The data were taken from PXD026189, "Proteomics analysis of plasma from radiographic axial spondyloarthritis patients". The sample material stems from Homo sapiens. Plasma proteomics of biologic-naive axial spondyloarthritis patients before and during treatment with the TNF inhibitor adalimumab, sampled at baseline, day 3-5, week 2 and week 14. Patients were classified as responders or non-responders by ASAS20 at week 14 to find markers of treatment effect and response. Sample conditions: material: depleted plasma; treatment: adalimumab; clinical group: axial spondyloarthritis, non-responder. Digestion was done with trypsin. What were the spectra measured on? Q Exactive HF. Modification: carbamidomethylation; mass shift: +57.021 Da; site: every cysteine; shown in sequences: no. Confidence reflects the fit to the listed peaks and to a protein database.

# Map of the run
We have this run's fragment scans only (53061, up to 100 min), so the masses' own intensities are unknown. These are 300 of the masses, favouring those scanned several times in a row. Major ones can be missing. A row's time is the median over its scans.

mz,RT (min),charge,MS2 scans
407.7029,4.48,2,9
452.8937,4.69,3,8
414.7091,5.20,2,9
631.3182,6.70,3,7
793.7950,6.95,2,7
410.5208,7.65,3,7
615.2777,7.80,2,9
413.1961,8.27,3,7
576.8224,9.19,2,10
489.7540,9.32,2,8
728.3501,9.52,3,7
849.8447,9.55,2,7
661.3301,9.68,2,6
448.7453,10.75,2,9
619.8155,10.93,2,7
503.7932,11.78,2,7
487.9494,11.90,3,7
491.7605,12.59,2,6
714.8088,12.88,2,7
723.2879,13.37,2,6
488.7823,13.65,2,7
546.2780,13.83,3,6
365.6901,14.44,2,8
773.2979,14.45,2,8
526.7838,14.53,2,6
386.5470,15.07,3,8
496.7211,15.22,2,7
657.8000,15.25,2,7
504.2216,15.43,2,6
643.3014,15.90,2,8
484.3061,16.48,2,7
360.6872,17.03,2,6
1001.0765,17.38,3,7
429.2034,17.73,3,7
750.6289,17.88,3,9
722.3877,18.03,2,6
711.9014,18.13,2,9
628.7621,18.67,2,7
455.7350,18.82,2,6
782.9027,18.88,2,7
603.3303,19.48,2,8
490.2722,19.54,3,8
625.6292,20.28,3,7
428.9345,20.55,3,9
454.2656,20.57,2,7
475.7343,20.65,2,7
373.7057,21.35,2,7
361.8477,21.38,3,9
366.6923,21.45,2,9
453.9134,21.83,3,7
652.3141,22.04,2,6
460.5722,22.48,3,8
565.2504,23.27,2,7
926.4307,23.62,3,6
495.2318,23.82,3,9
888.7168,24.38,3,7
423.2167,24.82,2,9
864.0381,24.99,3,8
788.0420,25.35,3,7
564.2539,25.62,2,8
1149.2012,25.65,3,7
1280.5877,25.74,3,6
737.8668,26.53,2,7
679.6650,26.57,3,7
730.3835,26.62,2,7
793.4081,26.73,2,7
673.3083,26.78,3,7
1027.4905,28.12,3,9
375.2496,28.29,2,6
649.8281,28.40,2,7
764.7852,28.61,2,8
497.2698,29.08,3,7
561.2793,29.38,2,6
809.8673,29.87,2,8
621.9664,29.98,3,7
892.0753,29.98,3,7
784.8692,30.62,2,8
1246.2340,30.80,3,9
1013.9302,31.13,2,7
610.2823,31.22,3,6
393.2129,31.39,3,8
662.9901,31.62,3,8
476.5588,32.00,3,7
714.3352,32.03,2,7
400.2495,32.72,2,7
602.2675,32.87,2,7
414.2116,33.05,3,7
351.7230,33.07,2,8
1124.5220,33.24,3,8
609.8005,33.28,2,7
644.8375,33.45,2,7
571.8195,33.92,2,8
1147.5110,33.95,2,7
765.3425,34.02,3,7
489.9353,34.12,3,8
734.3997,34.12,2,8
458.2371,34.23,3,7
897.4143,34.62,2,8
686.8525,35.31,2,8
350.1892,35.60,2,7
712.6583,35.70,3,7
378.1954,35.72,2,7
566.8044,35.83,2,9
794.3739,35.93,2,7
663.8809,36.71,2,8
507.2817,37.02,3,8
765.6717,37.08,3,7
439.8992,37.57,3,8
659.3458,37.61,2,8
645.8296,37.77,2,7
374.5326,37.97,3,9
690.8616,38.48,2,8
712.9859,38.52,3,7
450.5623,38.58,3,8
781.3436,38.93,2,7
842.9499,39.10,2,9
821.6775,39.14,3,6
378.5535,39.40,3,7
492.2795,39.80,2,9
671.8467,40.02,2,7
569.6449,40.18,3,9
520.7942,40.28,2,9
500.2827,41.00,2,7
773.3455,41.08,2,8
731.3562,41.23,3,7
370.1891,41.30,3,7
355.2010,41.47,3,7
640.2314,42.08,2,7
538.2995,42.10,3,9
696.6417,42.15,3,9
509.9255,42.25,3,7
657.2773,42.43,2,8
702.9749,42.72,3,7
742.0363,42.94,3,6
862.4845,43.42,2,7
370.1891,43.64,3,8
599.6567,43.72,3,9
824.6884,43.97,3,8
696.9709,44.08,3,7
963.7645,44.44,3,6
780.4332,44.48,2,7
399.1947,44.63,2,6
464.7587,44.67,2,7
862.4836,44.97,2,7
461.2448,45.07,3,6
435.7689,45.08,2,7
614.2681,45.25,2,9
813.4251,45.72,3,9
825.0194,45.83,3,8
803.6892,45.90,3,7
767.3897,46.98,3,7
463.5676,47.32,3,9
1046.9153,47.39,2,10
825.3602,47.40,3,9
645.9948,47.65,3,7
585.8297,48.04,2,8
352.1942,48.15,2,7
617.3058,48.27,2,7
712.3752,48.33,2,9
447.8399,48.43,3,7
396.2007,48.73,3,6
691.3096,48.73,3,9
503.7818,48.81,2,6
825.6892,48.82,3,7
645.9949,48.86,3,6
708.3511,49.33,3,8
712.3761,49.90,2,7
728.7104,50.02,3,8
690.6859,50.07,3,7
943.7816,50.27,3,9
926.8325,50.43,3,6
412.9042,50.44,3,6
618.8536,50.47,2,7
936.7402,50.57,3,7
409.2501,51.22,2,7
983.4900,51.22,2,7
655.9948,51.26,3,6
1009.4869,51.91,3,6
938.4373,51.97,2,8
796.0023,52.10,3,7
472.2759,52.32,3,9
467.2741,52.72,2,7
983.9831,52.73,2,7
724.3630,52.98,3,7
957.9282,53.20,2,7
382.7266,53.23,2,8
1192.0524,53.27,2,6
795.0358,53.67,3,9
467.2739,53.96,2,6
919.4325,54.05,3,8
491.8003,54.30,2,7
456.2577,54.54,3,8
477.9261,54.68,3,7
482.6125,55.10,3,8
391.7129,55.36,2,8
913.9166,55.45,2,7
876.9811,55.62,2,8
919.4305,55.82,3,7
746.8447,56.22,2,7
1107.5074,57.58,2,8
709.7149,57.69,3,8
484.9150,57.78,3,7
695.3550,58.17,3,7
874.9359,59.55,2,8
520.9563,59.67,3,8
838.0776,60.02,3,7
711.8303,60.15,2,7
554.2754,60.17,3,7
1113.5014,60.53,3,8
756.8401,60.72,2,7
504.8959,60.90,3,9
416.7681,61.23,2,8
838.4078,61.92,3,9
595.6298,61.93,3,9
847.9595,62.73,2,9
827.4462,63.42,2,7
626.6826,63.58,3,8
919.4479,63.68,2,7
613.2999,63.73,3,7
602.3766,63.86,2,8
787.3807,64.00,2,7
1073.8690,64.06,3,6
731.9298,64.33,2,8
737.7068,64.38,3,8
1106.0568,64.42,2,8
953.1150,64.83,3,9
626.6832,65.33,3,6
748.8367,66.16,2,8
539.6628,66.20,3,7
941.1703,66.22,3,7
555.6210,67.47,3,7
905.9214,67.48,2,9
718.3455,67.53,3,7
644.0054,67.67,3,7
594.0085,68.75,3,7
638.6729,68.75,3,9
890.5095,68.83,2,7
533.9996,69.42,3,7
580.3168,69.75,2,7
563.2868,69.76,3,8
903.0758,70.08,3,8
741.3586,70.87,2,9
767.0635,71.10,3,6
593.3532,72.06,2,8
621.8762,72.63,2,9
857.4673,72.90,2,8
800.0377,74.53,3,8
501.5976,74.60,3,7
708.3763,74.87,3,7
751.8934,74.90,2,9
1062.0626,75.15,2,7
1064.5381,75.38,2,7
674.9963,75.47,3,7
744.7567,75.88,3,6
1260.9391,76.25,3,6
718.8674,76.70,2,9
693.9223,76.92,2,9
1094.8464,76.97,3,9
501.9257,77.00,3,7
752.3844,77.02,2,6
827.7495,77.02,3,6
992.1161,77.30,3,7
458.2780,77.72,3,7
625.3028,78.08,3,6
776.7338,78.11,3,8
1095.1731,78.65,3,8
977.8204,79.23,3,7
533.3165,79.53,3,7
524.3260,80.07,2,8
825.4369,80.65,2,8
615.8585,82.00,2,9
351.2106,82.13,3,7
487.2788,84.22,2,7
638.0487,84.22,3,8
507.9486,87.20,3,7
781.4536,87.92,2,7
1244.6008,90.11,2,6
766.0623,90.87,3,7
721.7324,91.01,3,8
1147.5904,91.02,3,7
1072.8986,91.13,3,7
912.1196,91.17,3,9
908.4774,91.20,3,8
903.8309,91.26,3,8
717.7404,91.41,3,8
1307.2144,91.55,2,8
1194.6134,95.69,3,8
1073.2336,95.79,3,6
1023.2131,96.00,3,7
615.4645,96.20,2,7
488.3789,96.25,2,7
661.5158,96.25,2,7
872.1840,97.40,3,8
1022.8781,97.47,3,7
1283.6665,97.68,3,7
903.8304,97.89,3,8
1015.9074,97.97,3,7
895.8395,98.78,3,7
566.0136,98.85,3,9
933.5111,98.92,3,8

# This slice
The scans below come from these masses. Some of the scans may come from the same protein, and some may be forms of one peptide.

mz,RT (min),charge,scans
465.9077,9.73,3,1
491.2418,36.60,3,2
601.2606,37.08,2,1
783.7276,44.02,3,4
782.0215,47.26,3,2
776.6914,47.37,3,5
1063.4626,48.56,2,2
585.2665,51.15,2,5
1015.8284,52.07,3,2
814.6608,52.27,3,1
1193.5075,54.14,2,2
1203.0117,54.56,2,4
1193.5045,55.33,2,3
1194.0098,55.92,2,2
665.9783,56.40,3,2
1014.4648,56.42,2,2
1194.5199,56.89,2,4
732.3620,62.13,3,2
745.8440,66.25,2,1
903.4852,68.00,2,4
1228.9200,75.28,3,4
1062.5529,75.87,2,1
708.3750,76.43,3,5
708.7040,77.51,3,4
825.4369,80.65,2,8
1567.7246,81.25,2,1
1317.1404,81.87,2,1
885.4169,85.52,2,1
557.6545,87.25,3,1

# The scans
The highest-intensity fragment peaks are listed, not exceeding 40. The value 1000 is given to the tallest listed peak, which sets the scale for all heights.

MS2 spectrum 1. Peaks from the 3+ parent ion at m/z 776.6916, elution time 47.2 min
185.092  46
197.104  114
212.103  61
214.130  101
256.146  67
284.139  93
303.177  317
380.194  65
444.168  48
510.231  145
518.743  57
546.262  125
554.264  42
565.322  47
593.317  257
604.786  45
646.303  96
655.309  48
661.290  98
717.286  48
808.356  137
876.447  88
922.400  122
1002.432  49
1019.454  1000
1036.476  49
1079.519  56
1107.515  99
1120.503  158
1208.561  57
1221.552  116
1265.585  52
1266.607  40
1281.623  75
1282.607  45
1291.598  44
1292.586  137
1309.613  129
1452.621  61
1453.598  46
Candidate sequences:
- GRPGPQPWCATTPNFDQDQR (99%)
Fragment matches:
303.177  y2+
546.262  y4+
661.290  y5+
808.356  y6+
922.400  y7+
1019.454  y8+
510.231  y8++
1120.503  y9+
1221.552  y10+
1292.586  y11+
1452.621  y12+
214.130  b2+
593.317  b6+
876.447  b8+
1036.476  b9+
518.743  b9++
1107.515  b10+
554.264  b10++
1208.561  b11+
604.786  b11++
1309.613  b12+
655.309  b12++
1002.432  y8-NH3+
197.104  b2-NH3+
1291.598  b12-H2O+
646.303  b12-H2O++
565.322  a6+
1079.519  a10+
1281.623  a12+
212.103  int(PN)
256.146  int(PW-CO)
284.139  int(PW)
380.194  int(PGPQ)
444.168  int(PWC)
717.286  int(PNFDQD)

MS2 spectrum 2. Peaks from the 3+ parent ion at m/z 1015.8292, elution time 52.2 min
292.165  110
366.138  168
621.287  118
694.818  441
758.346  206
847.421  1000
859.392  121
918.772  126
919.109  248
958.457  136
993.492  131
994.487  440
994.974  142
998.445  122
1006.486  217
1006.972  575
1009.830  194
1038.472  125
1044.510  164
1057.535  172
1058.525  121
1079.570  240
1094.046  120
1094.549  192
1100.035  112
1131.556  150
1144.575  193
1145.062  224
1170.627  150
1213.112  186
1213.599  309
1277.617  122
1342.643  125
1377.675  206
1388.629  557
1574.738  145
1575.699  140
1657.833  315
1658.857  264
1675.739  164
Candidate sequences:
- YKAEEHTVVLTVTGEPCHFPFQYHR (99%)
Fragment matches:
847.421  y6+
994.487  y7+
1131.556  y8+
1388.629  y10+
694.818  y10++
1675.739  y13+
994.974  y16++
1044.510  y17++
1094.046  y18++
1144.575  y19++
1277.617  y21++
918.772  y23+++
292.165  b2+
621.287  b5+
758.346  b6+
859.392  b7+
958.457  b8+
1057.535  b9+
1170.627  b10+
1657.833  b15+
1100.035  b19++
1009.830  prec-H2O+++
919.109  y23+++ isotope
1094.549  y18++ isotope

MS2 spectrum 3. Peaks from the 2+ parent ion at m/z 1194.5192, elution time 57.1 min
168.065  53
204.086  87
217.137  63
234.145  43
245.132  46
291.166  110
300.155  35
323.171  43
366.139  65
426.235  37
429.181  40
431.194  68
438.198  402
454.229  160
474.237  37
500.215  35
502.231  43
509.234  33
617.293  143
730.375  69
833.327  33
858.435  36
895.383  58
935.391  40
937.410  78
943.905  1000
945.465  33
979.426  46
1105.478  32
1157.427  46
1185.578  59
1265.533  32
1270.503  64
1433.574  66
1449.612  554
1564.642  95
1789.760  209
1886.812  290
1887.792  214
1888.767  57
Candidate sequences:
- MLADAPPQDPSCCSGALYYGSK (99%)
Fragment matches:
234.145  y2+
291.166  y3+
454.229  y4+
617.293  y5+
730.375  y6+
858.435  y8+
945.465  y9+
1265.533  y11+
1449.612  y13+
1564.642  y14+
1789.760  y16+
895.383  y16++
1886.812  y17+
943.905  y17++
979.426  y18++
245.132  b2+
431.194  b4+
502.231  b5+
935.391  y17-NH3++
217.137  a2+
474.237  a5+
300.155  int(LAD)
323.171  int(PPQ)
438.198  int(PPQD)

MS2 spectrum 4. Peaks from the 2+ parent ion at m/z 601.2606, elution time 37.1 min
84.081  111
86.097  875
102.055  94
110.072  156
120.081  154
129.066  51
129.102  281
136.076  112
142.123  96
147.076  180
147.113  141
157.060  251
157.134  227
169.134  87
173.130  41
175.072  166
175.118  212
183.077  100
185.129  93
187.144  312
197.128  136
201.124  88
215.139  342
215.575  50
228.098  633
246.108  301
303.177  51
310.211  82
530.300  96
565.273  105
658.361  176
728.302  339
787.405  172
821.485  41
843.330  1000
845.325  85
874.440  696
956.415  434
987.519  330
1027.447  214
Candidate sequences:
- SSALDM[Dioxidation]ENFR (90%)
Fragment matches:
175.118  y1+
565.273  y4+
728.302  y5+
843.330  y6+
956.415  y7+
1027.447  y8+
175.072  b2+
246.108  b3+
157.060  b2-H2O+
228.098  b3-H2O+
147.076  a2+
157.134  int(AL-CO)
185.129  int(AL)
86.097  imm. L/I
102.055  imm. E
120.081  imm. F

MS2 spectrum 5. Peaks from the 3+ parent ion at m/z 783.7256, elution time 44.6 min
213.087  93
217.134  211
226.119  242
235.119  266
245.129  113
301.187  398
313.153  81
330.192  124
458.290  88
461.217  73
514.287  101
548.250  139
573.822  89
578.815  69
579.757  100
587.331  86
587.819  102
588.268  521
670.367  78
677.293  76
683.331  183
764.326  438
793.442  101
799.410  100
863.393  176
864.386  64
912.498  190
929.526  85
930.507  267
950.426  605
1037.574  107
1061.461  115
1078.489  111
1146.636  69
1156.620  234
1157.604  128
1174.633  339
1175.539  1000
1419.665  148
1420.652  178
Candidate sequences:
- AGDKENIFNADHFPLWYRR (60%)
Fragment matches:
793.442  y5+
1037.574  y7+
1174.633  y8+
587.819  y8++
1175.539  b11+
588.268  b11++
1157.604  y8-NH3+
579.757  b11-NH3++

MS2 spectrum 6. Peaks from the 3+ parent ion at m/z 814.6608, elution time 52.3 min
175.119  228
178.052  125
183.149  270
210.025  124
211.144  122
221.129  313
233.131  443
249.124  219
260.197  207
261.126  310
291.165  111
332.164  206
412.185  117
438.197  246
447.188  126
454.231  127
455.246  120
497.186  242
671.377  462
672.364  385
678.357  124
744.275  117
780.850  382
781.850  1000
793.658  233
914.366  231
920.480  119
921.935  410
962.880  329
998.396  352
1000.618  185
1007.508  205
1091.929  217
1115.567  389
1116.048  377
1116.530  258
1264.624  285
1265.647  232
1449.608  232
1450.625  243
Candidate sequences:
- M[Oxidation]LADAPPQDPSCCSGALYYGSK, carrying a calcium ion in place of two protons (+37.947 Da) at an undetermined site (40%)
Fragment matches:
291.165  y3+
454.231  y4+
1449.608  y13+
914.366  y16++
962.880  y17++
998.396  y18++
261.126  b2+
332.164  b3+
447.188  b4+
233.131  a2+

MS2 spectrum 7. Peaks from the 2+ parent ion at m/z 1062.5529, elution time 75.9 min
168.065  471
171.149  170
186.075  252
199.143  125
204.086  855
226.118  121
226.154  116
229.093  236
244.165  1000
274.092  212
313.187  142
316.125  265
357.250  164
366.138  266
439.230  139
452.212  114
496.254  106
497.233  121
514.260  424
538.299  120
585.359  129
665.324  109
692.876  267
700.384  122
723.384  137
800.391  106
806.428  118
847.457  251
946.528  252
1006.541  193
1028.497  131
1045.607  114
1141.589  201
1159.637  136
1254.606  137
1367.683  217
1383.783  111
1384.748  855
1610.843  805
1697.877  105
Candidate sequences:
- VVNNSPQ[Deamidated]PQNVVFDVQ[Deamidated]IPK (98%)
Fragment matches:
244.165  y2+
357.250  y3+
585.359  y5+
700.384  y6+
847.457  y7+
946.528  y8+
1159.637  y10+
1384.748  y12+
692.876  y12++
1610.843  y14+
1697.877  y15+
199.143  b2+
313.187  b3+
514.260  b5+
226.154  y2-H2O+
496.254  b5-H2O+
497.233  b5-NH3+
171.149  a2+
226.118  int(PQ)
229.093  int(NN)
316.125  int(NNS)
439.230  int(PQNV)
452.212  int(PQ[Deamidated]PQ)
538.299  int(PQNVV)
665.324  int(PQ[Deamidated]PQNV)

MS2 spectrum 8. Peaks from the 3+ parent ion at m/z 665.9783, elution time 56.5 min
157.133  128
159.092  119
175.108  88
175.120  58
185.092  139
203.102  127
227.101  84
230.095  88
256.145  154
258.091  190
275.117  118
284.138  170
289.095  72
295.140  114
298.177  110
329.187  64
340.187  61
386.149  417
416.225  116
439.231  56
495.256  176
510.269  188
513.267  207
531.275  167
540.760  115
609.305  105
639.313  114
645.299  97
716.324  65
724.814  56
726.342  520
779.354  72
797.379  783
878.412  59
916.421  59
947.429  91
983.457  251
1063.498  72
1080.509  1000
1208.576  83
Candidate sequences:
- TTLSGAPCQPWASEATYR (99%)
Fragment matches:
175.120  y1+
439.231  y3+
510.269  y4+
639.313  y5+
726.342  y6+
797.379  y7+
983.457  y8+
1080.509  y9+
540.760  y9++
1208.576  y10+
203.102  b2+
531.275  b6+
916.421  b9+
1063.498  y9-NH3+
724.814  y12-NH3++
185.092  b2-H2O+
298.177  b3-H2O+
513.267  b6-H2O+
175.108  a2+
230.095  int(PC-CO)
256.145  int(PW-CO)
258.091  int(PC)
284.138  int(PW)
289.095  int(CQ)
386.149  int(PCQ)
159.092  imm. W

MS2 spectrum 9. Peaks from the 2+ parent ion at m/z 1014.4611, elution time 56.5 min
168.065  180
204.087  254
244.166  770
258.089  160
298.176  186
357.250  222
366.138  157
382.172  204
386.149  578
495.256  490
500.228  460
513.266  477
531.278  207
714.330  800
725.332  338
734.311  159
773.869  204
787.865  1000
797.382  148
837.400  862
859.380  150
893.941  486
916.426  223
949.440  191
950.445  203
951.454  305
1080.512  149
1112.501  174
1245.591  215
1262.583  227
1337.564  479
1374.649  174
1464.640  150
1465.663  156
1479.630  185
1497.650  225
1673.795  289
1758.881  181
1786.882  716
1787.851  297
Candidate sequences:
- TTLSGAPCQPW[Dioxidation]ASEATYR (40%)
Fragment matches:
797.382  y7+
1112.501  y9+
1497.650  y12+
531.278  b6+
916.426  b9+
1479.630  y12-H2O+
298.176  b3-H2O+
513.266  b6-H2O+

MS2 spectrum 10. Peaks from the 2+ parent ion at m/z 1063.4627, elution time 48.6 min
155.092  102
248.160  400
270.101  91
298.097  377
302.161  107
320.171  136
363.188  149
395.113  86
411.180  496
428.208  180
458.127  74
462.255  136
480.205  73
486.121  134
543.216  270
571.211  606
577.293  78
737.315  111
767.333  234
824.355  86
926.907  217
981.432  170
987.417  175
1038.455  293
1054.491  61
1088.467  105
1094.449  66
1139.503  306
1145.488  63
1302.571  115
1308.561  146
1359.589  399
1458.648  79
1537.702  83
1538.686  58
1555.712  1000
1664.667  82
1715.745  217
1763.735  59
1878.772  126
Candidate sequences: no confident match

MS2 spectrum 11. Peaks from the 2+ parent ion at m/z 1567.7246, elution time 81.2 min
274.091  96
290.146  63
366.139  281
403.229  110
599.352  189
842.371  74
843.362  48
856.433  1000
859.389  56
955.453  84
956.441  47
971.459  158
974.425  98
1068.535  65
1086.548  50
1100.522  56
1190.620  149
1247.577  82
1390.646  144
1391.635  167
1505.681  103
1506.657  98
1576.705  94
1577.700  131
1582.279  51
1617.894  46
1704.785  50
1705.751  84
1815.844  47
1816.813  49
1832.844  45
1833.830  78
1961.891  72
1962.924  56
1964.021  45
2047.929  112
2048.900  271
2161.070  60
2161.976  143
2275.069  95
Candidate sequences:
- LQ[Deamidated]ETSNWLLSQQQADGSFQ[Deamidated]DPCPVLDR (75%)
- LQETSN[Deamidated]WLLSQQQADGSFQ[Deamidated]DPCPVLDR (20%)
These differ only in where the modification sits.
Fragment matches, taking the likeliest candidate:
290.146  y2+
403.229  y3+
599.352  y5+
856.433  y7+
971.459  y8+
1100.522  y9+
1247.577  y10+
1391.635  y12+
1506.657  y13+
1577.700  y14+
1705.751  y15+
1833.830  y16+
1961.891  y17+
2048.900  y18+
2161.976  y19+
2275.069  y20+
1086.548  b9+
1816.813  y16-NH3+
842.371  b7-H2O+
843.362  b7-NH3+
955.453  b8-H2O+
956.441  b8-NH3+
1068.535  b9-H2O+

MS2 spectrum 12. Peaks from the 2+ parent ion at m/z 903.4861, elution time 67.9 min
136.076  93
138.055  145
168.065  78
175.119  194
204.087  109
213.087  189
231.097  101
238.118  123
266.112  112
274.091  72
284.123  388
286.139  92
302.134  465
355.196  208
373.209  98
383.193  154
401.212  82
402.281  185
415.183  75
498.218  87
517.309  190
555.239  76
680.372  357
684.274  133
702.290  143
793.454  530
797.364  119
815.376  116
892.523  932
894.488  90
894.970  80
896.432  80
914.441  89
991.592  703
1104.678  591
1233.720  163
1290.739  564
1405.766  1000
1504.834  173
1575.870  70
Candidate sequences:
- ETAVDGELVVLYDVKR (99%)
Fragment matches:
175.119  y1+
402.281  y3+
517.309  y4+
680.372  y5+
793.454  y6+
892.523  y7+
991.592  y8+
1104.678  y9+
1233.720  y10+
1290.739  y11+
1405.766  y12+
1504.834  y13+
1575.870  y14+
231.097  b2+
302.134  b3+
702.290  b7+
815.376  b8+
914.441  b9+
213.087  b2-H2O+
284.123  b3-H2O+
383.193  b4-H2O+
498.218  b5-H2O+
555.239  b6-H2O+
797.364  b8-H2O+
896.432  b9-H2O+
894.970  prec-NH3++
286.139  int(AVD)
415.183  int(DGEL)
136.076  imm. Y

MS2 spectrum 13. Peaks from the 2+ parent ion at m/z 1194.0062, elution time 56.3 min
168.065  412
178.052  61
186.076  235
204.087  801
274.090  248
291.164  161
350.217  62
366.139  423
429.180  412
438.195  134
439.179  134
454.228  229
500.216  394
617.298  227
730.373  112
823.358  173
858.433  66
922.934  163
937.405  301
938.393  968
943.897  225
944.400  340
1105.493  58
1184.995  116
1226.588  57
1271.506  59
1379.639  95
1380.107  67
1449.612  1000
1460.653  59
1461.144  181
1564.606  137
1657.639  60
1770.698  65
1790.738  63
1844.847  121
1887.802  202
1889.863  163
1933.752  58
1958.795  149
Candidate sequences:
- M[Oxidation]LADAPPQ[Ammonia-loss]DPSCCSGALYYGSK (35%)
Fragment matches:
291.164  y3+
454.228  y4+
617.298  y5+
730.373  y6+
858.433  y8+
1105.493  y10+
1449.612  y13+
823.358  b8+
938.393  b9+
1657.639  b16+
1770.698  b17+
1933.752  b18+
429.180  b4-H2O+
500.216  b5-H2O+
1184.995  prec-H2O++

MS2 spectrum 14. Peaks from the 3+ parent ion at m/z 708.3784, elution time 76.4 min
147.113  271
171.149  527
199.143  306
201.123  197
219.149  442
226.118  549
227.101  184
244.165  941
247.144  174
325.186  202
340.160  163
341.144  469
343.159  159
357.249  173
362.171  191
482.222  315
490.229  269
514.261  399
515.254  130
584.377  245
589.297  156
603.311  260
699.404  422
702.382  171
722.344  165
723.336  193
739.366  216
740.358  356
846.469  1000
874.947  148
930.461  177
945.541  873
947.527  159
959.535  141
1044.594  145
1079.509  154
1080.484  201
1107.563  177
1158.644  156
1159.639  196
Candidate sequences:
- VVNNSPQ[Deamidated]PQNVVFDVQIPK (45%)
- VVNNSPQPQNVVFDVQIPK picked at isotope +1 (20%)
- VVNNSPQPQN[Deamidated]VVFDVQIPK (10%)
- VVNN[Deamidated]SPQPQNVVFDVQIPK (5%)
Fragment matches, taking the likeliest candidate:
147.113  y1+
244.165  y2+
357.249  y3+
584.377  y5+
699.404  y6+
846.469  y7+
945.541  y8+
1044.594  y9+
1158.644  y10+
199.143  b2+
514.261  b5+
740.358  b7+
1079.509  b10+
722.344  b7-H2O+
723.336  b7-NH3+
171.149  a2+
702.382  prec-H2O+++
219.149  int(VF-CO)
226.118  int(PQ)
227.101  int(PQ[Deamidated])
247.144  int(VF)
340.160  int(PQN)
343.159  int(DVQ)
362.171  int(VFD)
490.229  int(FDVQ)
1159.639  y10+ isotope

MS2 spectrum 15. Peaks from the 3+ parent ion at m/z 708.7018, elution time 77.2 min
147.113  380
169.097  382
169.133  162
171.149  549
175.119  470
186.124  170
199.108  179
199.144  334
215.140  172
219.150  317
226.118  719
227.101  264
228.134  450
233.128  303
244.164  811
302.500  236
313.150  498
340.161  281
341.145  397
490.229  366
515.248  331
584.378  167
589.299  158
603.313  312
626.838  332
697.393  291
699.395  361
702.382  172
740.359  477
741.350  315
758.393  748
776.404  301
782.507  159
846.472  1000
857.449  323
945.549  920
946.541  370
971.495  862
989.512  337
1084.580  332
Candidate sequences:
- VVNN[Deamidated]SPQPQ[Deamidated]NVVFDVQIPK (20%)
- VVN[Deamidated]NSPQPQ[Deamidated]NVVFDVQIPK (20%)
- VVNN[Deamidated]SPQPQN[Deamidated]VVFDVQIPK (15%)
- VVN[Deamidated]NSPQPQN[Deamidated]VVFDVQIPK (15%)
These differ only in where the modification sits.
Fragment matches, taking the likeliest candidate:
147.113  y1+
244.164  y2+
584.378  y5+
846.472  y7+
945.549  y8+
199.144  b2+
515.248  b5+
740.359  b7+
171.149  a2+
313.150  int(SPQ)
341.145  int(PQ[Deamidated]N)
490.229  int(FDVQ)

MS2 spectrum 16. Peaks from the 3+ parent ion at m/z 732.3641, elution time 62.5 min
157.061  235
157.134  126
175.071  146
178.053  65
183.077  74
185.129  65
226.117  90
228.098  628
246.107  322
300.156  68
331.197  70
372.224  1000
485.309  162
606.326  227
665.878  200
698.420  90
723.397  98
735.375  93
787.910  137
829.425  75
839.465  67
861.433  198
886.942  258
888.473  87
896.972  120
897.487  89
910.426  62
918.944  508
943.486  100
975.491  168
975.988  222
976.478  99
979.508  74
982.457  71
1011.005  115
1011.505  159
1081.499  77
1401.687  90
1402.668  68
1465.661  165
Candidate sequences:
- SSALDM[Oxidation]EN[Deamidated]FRTEVNVLPGAK (98%)
Fragment matches:
372.224  y4+
485.309  y5+
698.420  y7+
665.878  y12++
723.397  y13++
787.910  y14++
861.433  y15++
918.944  y16++
975.491  y17++
1011.005  y18++
175.071  b2+
246.107  b3+
886.942  y16-CH4SO++
910.426  y16-NH3++
943.486  y17-CH4SO++
157.061  b2-H2O+
228.098  b3-H2O+
157.134  int(AL-CO)
185.129  int(AL)
226.117  int(PGA)
300.156  int(ALD)
975.988  y17++ isotope
1011.505  y18++ isotope

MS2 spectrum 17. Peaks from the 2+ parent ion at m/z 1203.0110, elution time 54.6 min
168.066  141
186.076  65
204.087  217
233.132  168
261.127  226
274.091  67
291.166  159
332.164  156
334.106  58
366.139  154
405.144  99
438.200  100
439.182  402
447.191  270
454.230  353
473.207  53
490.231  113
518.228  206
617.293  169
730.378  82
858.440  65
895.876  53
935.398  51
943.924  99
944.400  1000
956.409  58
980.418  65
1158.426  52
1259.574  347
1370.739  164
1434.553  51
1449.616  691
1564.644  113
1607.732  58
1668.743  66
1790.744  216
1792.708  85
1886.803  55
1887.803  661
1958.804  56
Compared with scan 3, the neutral mass is about 16.98 Da heavier. Shared peaks include scan 3's y3+, y4+, y5+, y6+, y8+, y13+ and y14+.
Candidate sequences:
- M[Oxidation]LADAPPQ[Deamidated]DPSCCSGALYYGSK (95%)
Fragment matches:
291.166  y3+
454.230  y4+
617.293  y5+
730.378  y6+
858.440  y8+
1449.616  y13+
1564.644  y14+
1790.744  y16+
895.876  y16++
1887.803  y17+
944.400  y17++
261.127  b2+
332.164  b3+
447.191  b4+
518.228  b5+
956.409  b9+
935.398  y17-H2O++
233.132  a2+
490.231  a5+
439.182  int(PPQ[Deamidated]D)

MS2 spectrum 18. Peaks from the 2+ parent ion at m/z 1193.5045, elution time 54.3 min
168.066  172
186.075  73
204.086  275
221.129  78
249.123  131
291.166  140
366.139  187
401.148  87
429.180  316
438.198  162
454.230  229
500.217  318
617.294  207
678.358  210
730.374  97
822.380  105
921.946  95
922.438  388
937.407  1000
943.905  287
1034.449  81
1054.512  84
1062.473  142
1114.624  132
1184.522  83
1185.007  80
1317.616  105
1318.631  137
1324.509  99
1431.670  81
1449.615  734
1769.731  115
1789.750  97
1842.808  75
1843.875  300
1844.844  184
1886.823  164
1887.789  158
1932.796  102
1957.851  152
Candidate sequences:
- M[Oxidation]LAD[Dehydrated]APPQDPSCCSGALYYGSK (40%)
Fragment matches:
291.166  y3+
454.230  y4+
617.294  y5+
730.374  y6+
1449.615  y13+
1789.750  y16+
943.905  y17++
1957.851  y18+
429.180  b4+
500.217  b5+
822.380  b8+
937.407  b9+
1769.731  b17+
1932.796  b18+
1185.007  prec-NH3++
438.198  int(PPQD)

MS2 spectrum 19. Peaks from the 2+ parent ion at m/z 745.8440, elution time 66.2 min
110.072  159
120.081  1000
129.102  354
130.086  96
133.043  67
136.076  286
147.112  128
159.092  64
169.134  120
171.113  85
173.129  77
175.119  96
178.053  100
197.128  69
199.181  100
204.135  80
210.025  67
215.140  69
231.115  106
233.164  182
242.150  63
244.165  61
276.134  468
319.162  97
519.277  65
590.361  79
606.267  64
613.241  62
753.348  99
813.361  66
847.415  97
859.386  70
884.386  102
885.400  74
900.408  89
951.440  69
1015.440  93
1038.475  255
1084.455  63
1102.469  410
Candidate sequences:
- GAFISN[Deamidated]FSM[Oxidation]TVDGK (99%)
Fragment matches:
147.112  y1+
204.135  y2+
319.162  y3+
519.277  y5+
753.348  y7+
900.408  y8+
1015.440  y9+
1102.469  y10+
276.134  b3+
129.102  y1-H2O+
130.086  y1-NH3+
951.440  y9-CH4SO+
1038.475  y10-CH4SO+
1084.455  y10-H2O+
120.081  imm. F

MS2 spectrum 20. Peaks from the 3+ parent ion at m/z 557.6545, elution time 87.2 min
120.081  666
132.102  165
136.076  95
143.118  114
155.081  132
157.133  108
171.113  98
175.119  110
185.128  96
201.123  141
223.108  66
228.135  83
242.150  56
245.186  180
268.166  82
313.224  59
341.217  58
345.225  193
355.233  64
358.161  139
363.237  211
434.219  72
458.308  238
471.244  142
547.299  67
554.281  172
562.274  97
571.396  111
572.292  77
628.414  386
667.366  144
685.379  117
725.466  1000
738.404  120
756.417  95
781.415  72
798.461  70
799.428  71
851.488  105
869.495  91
Candidate sequences:
- VAGLLEDTFPGLLGLR (99%)
Fragment matches:
175.119  y1+
345.225  y3+
458.308  y4+
571.396  y5+
628.414  y6+
725.466  y7+
363.237  y7++
171.113  b2+
228.135  b3+
341.217  b4+
781.415  b8-H2O+
143.118  a2+
313.224  a4+
155.081  int(PG)
242.150  int(AGL)
268.166  int(PGL)
355.233  int(AGLL)
358.161  int(LED)
471.244  int(LLED)
120.081  imm. F

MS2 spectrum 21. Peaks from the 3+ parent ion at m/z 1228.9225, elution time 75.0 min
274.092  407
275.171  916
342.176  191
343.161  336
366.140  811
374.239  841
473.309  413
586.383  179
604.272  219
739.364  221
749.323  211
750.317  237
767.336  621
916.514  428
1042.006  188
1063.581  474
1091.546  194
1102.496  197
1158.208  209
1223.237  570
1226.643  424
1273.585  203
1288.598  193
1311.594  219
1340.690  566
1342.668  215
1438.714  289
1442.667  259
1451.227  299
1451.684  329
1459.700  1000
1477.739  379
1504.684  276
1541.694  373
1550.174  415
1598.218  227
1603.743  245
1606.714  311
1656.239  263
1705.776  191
Candidate sequences:
- N[Deamidated]VQFNYPHTSVTDVTQNNFHNYFGGSEIVVAGK (40%)
- NVQ[Deamidated]FNYPHTSVTDVTQNNFHNYFGGSEIVVAGK (35%)
- NVQFN[Deamidated]YPHTSVTDVTQNNFHNYFGGSEIVVAGK (25%)
These differ only in where the modification sits.
Fragment matches, taking the likeliest candidate:
275.171  y3+
374.239  y4+
473.309  y5+
586.383  y6+
916.514  y10+
1063.581  y11+
1226.643  y12+
1340.690  y13+
1477.739  y14+
739.364  y14++
1342.668  y25++
1459.700  y27++
343.161  b3+
604.272  b5+
767.336  b6+
1102.496  b9+
1288.598  b11+
1504.684  b13+
1603.743  b14+
1311.594  b22++
1550.174  b27++
1606.714  b28++
1656.239  b29++
1705.776  b30++
749.323  b6-H2O+
750.317  b6-NH3+
1598.218  b28-NH3++
1223.237  prec-NH3+++

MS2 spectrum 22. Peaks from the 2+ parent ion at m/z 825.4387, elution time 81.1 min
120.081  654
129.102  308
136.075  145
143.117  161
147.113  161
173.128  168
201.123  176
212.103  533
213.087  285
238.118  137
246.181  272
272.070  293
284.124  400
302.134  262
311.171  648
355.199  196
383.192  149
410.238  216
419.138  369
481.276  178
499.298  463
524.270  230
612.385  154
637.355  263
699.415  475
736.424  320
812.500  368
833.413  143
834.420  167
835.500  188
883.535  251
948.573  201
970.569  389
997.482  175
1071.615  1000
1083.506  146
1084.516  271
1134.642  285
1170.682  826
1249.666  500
Against scan 12, the neutral mass is about 156.09 Da lighter. Recurring here: scan 12's b3+. Shifted by that mass: scan 12's y3+ to 246.181 (y2+ here), y5+ to 524.270 (y4+ here), y6+ to 637.355 (y5+ here), y7+ to 736.424 (y6+ here), y9+ to 948.573 (y8+ here).
Candidate sequences:
- ETAVDGELVVLYDVK (99%)
Fragment matches:
147.113  y1+
246.181  y2+
524.270  y4+
637.355  y5+
736.424  y6+
948.573  y8+
1134.642  y10+
1249.666  y11+
302.134  b3+
129.102  y1-H2O+
213.087  b2-H2O+
284.124  b3-H2O+
383.192  b4-H2O+
136.075  imm. Y

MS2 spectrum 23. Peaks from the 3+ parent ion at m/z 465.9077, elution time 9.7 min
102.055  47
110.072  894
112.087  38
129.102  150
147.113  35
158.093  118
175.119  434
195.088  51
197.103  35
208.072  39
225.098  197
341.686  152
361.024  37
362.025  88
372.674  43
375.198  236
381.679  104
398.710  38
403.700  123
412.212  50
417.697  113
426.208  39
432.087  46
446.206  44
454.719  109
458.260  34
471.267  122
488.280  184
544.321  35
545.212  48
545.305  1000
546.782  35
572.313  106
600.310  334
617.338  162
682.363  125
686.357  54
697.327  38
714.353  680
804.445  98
Candidate sequences:
- RLSNENHGIAQ[Deamidated]R (99%)
Fragment matches:
175.119  y1+
375.198  y3+
488.280  y4+
545.305  y5+
682.363  y6+
341.686  y6++
398.710  y7++
471.267  b4+
600.310  b5+
714.353  b6+
426.208  b7++
454.719  b8++
546.782  b10++
158.093  y1-NH3+
697.327  b6-NH3+
417.697  b7-NH3++
446.206  b8-NH3++
572.313  a5+
686.357  a6+
195.088  int(HG)
102.055  imm. E
110.072  imm. H
112.087  imm. R-NH3

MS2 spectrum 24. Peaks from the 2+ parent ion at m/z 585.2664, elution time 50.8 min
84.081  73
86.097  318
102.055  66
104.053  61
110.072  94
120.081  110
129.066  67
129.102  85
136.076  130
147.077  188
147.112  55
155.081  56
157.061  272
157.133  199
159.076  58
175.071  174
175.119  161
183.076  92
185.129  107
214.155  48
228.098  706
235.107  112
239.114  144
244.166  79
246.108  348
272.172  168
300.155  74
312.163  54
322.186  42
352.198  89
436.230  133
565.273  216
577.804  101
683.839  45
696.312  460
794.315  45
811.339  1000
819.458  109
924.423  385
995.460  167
Against scan 4, this peptide measures about 31.99 Da lighter. Shared peaks include scan 4's b2+, b3+, y1+ and y4+. Moved by the same mass: that scan's y5+ to 696.312, y6+ to 811.339, y7+ to 924.423, y8+ to 995.460.
Candidate sequences:
- SSALDMENFR (99%)
Fragment matches:
175.119  y1+
322.186  y2+
436.230  y3+
565.273  y4+
696.312  y5+
811.339  y6+
924.423  y7+
995.460  y8+
175.071  b2+
246.108  b3+
794.315  y6-NH3+
157.061  b2-H2O+
228.098  b3-H2O+
147.077  a2+
157.133  int(AL-CO)
159.076  int(SA)
185.129  int(AL)
300.155  int(ALD)
86.097  imm. L/I
102.055  imm. E
104.053  imm. M
120.081  imm. F

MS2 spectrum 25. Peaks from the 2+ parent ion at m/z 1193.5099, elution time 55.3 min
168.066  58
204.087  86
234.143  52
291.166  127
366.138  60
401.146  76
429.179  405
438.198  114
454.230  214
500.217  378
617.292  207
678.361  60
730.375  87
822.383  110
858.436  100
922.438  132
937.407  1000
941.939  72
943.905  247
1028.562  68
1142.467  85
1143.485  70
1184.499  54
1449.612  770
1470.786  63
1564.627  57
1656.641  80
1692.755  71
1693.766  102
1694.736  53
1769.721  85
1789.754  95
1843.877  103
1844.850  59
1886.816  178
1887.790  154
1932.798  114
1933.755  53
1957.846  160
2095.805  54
Relative to scan 3, this peptide measures about 2.02 Da lighter. Recurring here: scan 3's y5+, y6+, y8+, y13+, y14+, y16+, y17+ and y17++. Moved by the same mass: that scan's b4+ to 429.179, b5+ to 500.217.
Candidate sequences:
- M[Oxidation]LAD[Dehydrated]APPQDPSCCSGALYYGSK (85%)
Fragment matches:
234.143  y2+
291.166  y3+
454.230  y4+
617.292  y5+
730.375  y6+
858.436  y8+
1449.612  y13+
1564.627  y14+
1789.754  y16+
1886.816  y17+
943.905  y17++
1957.846  y18+
429.179  b4+
500.217  b5+
822.383  b8+
937.407  b9+
1656.641  b16+
1769.721  b17+
1932.798  b18+
1184.499  prec-H2O++
438.198  int(PPQD)

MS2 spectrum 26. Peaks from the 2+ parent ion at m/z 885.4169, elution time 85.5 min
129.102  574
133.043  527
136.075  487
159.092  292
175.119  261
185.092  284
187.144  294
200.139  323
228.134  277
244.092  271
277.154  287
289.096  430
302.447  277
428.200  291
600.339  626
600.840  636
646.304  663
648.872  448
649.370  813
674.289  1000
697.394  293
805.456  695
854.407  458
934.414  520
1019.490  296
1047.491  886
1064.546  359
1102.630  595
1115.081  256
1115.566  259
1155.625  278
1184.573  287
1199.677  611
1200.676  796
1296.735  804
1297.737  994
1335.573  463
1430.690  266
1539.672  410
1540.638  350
Candidate sequences:
- CRDQ[Deamidated]LPYICQFGIV (65%)
Fragment matches:
674.289  b5+
934.414  b7+
1047.491  b8+
1335.573  b10+
1539.672  b12+
133.043  a1+
1019.490  a8+
136.075  imm. Y

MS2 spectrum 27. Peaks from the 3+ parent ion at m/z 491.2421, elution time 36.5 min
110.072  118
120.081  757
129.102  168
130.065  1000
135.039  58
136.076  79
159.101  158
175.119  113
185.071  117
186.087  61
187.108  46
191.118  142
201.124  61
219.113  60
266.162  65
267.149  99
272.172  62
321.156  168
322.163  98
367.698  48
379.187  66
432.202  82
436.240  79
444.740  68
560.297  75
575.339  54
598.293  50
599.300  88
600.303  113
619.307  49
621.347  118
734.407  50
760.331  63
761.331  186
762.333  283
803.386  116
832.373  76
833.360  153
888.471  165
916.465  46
Candidate sequences:
- FFHKNEIW[Dioxidation]YR (65%)
Fragment matches:
175.119  y1+
432.202  b3+
560.297  b4+
803.386  b6+
916.465  b7+
321.156  y2-NH3+
267.149  a2+
888.471  a7+
110.072  imm. H
120.081  imm. F
136.076  imm. Y

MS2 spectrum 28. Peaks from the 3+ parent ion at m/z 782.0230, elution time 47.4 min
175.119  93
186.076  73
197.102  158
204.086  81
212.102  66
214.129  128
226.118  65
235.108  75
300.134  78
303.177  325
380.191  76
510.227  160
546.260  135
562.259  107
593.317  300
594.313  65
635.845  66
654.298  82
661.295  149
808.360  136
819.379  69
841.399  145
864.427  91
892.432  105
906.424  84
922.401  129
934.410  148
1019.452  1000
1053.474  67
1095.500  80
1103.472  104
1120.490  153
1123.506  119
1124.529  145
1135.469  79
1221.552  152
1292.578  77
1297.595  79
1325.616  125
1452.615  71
Compared with scan 1, this peptide measures about 15.99 Da heavier. Recurring here: scan 1's y6+, y7+, y8+, y8++, y9+, y10+, y11+ and y12+. Shifted by that mass, divided by the ion's charge: scan 1's b8+ to 892.432, b10+ to 1123.506, b10++ to 562.259, b12+ to 1325.616.
Candidate sequences:
- GRPGPQPW[Oxidation]CATTPNFDQDQR (65%)
Fragment matches:
175.119  y1+
303.177  y2+
546.260  y4+
661.295  y5+
808.360  y6+
922.401  y7+
1019.452  y8+
510.227  y8++
1120.490  y9+
1221.552  y10+
1292.578  y11+
1452.615  y12+
214.129  b2+
593.317  b6+
892.432  b8+
1123.506  b10+
562.259  b10++
1325.616  b12+
1103.472  y9-NH3+
197.102  b2-NH3+
654.298  b12-H2O++
212.102  int(PN)
226.118  int(PQ)
300.134  int(PW[Oxidation])
380.191  int(PGPQ)

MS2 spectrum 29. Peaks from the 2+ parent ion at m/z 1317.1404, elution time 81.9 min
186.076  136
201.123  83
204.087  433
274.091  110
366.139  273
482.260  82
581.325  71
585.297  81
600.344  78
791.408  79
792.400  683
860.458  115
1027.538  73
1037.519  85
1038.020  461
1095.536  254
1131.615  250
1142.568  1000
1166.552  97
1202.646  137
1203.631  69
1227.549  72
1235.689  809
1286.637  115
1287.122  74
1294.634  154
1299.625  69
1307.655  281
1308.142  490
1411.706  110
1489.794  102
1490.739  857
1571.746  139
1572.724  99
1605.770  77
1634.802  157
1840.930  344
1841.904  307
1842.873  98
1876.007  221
Candidate sequences: no confident match

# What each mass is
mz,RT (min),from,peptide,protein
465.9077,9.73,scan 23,RLSNENHGIAQ[Deamidated]R,ITIH2
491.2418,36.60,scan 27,FFHKNEIW[Dioxidation]YR (uncertain),"F12, if the peptide is right"
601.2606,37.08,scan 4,SSALDM[Dioxidation]ENFR,ITIH2
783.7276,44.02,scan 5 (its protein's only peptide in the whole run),AGDKENIFNADHFPLWYRR (uncertain),"CACNA2D3, if the peptide is right (rests on one peptide)"
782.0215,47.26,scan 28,GRPGPQPW[Oxidation]CATTPNFDQDQR (uncertain),"F12, if the peptide is right"
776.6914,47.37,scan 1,GRPGPQPWCATTPNFDQDQR,F12
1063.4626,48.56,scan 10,unlabelled,-
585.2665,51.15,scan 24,SSALDMENFR,ITIH2
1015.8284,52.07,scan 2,YKAEEHTVVLTVTGEPCHFPFQYHR,F12
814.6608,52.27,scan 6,M[Oxidation]LADAPPQDPSCCSGALYYGSK with a calcium ion in place of two protons (+37.947 Da); the site is not settled (only a guess),"ITIH2, if the peptide is right"
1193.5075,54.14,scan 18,M[Oxidation]LAD[Dehydrated]APPQDPSCCSGALYYGSK (only a guess),"ITIH2, if the peptide is right"
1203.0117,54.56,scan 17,M[Oxidation]LADAPPQ[Deamidated]DPSCCSGALYYGSK,ITIH2
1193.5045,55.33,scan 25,M[Oxidation]LAD[Dehydrated]APPQDPSCCSGALYYGSK,ITIH2
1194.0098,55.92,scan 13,M[Oxidation]LADAPPQ[Ammonia-loss]DPSCCSGALYYGSK (only a guess),"ITIH2, if the peptide is right"
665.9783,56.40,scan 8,TTLSGAPCQPWASEATYR,F12
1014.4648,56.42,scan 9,TTLSGAPCQPW[Dioxidation]ASEATYR (only a guess),"F12, if the peptide is right"
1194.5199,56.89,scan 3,MLADAPPQDPSCCSGALYYGSK,ITIH2
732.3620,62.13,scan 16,SSALDM[Oxidation]EN[Deamidated]FRTEVNVLPGAK,ITIH2
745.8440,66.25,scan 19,GAFISN[Deamidated]FSM[Oxidation]TVDGK,ITIH2
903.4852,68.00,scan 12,ETAVDGELVVLYDVKR,ITIH2
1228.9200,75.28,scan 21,N[Deamidated]VQFNYPHTSVTDVTQNNFHNYFGGSEIVVAGK (site uncertain),ITIH2
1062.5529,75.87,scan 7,VVNNSPQ[Deamidated]PQNVVFDVQ[Deamidated]IPK,ITIH2
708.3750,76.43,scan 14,VVNNSPQ[Deamidated]PQNVVFDVQIPK (modification uncertain),ITIH2
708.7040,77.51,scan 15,VVNN[Deamidated]SPQPQ[Deamidated]NVVFDVQIPK (only a guess),"ITIH2, if the peptide is right"
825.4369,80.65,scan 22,ETAVDGELVVLYDVK,ITIH2
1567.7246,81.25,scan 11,LQ[Deamidated]ETSNWLLSQQQADGSFQ[Deamidated]DPCPVLDR (site uncertain),C4A
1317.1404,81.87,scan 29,unlabelled,-
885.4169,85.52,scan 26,CRDQ[Deamidated]LPYICQFGIV (uncertain),"CLEC3B, if the peptide is right"
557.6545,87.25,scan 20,VAGLLEDTFPGLLGLR,IGFALS

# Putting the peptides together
- Scans 1, 2 and 8: 3 peptides of Coagulation factor XII (F12, P00748). These scans cover residues 31-55, 65-84 and 231-248 of its 615 residues. Scans 9, 27 and 28 may belong here too.
- Scans 3, 4, 7, 12, 14, 16, 17, 19, 21, 22, 23, 24 and 25: 9 peptides of Inter-alpha-trypsin inhibitor heavy chain H2 (ITIH2, P19823). These scans cover residues 94-126, 157-176, 266-281, 464-475, 500-532 and 639-660 of its 946 residues. Scans 6, 13, 15 and 18 may belong here too.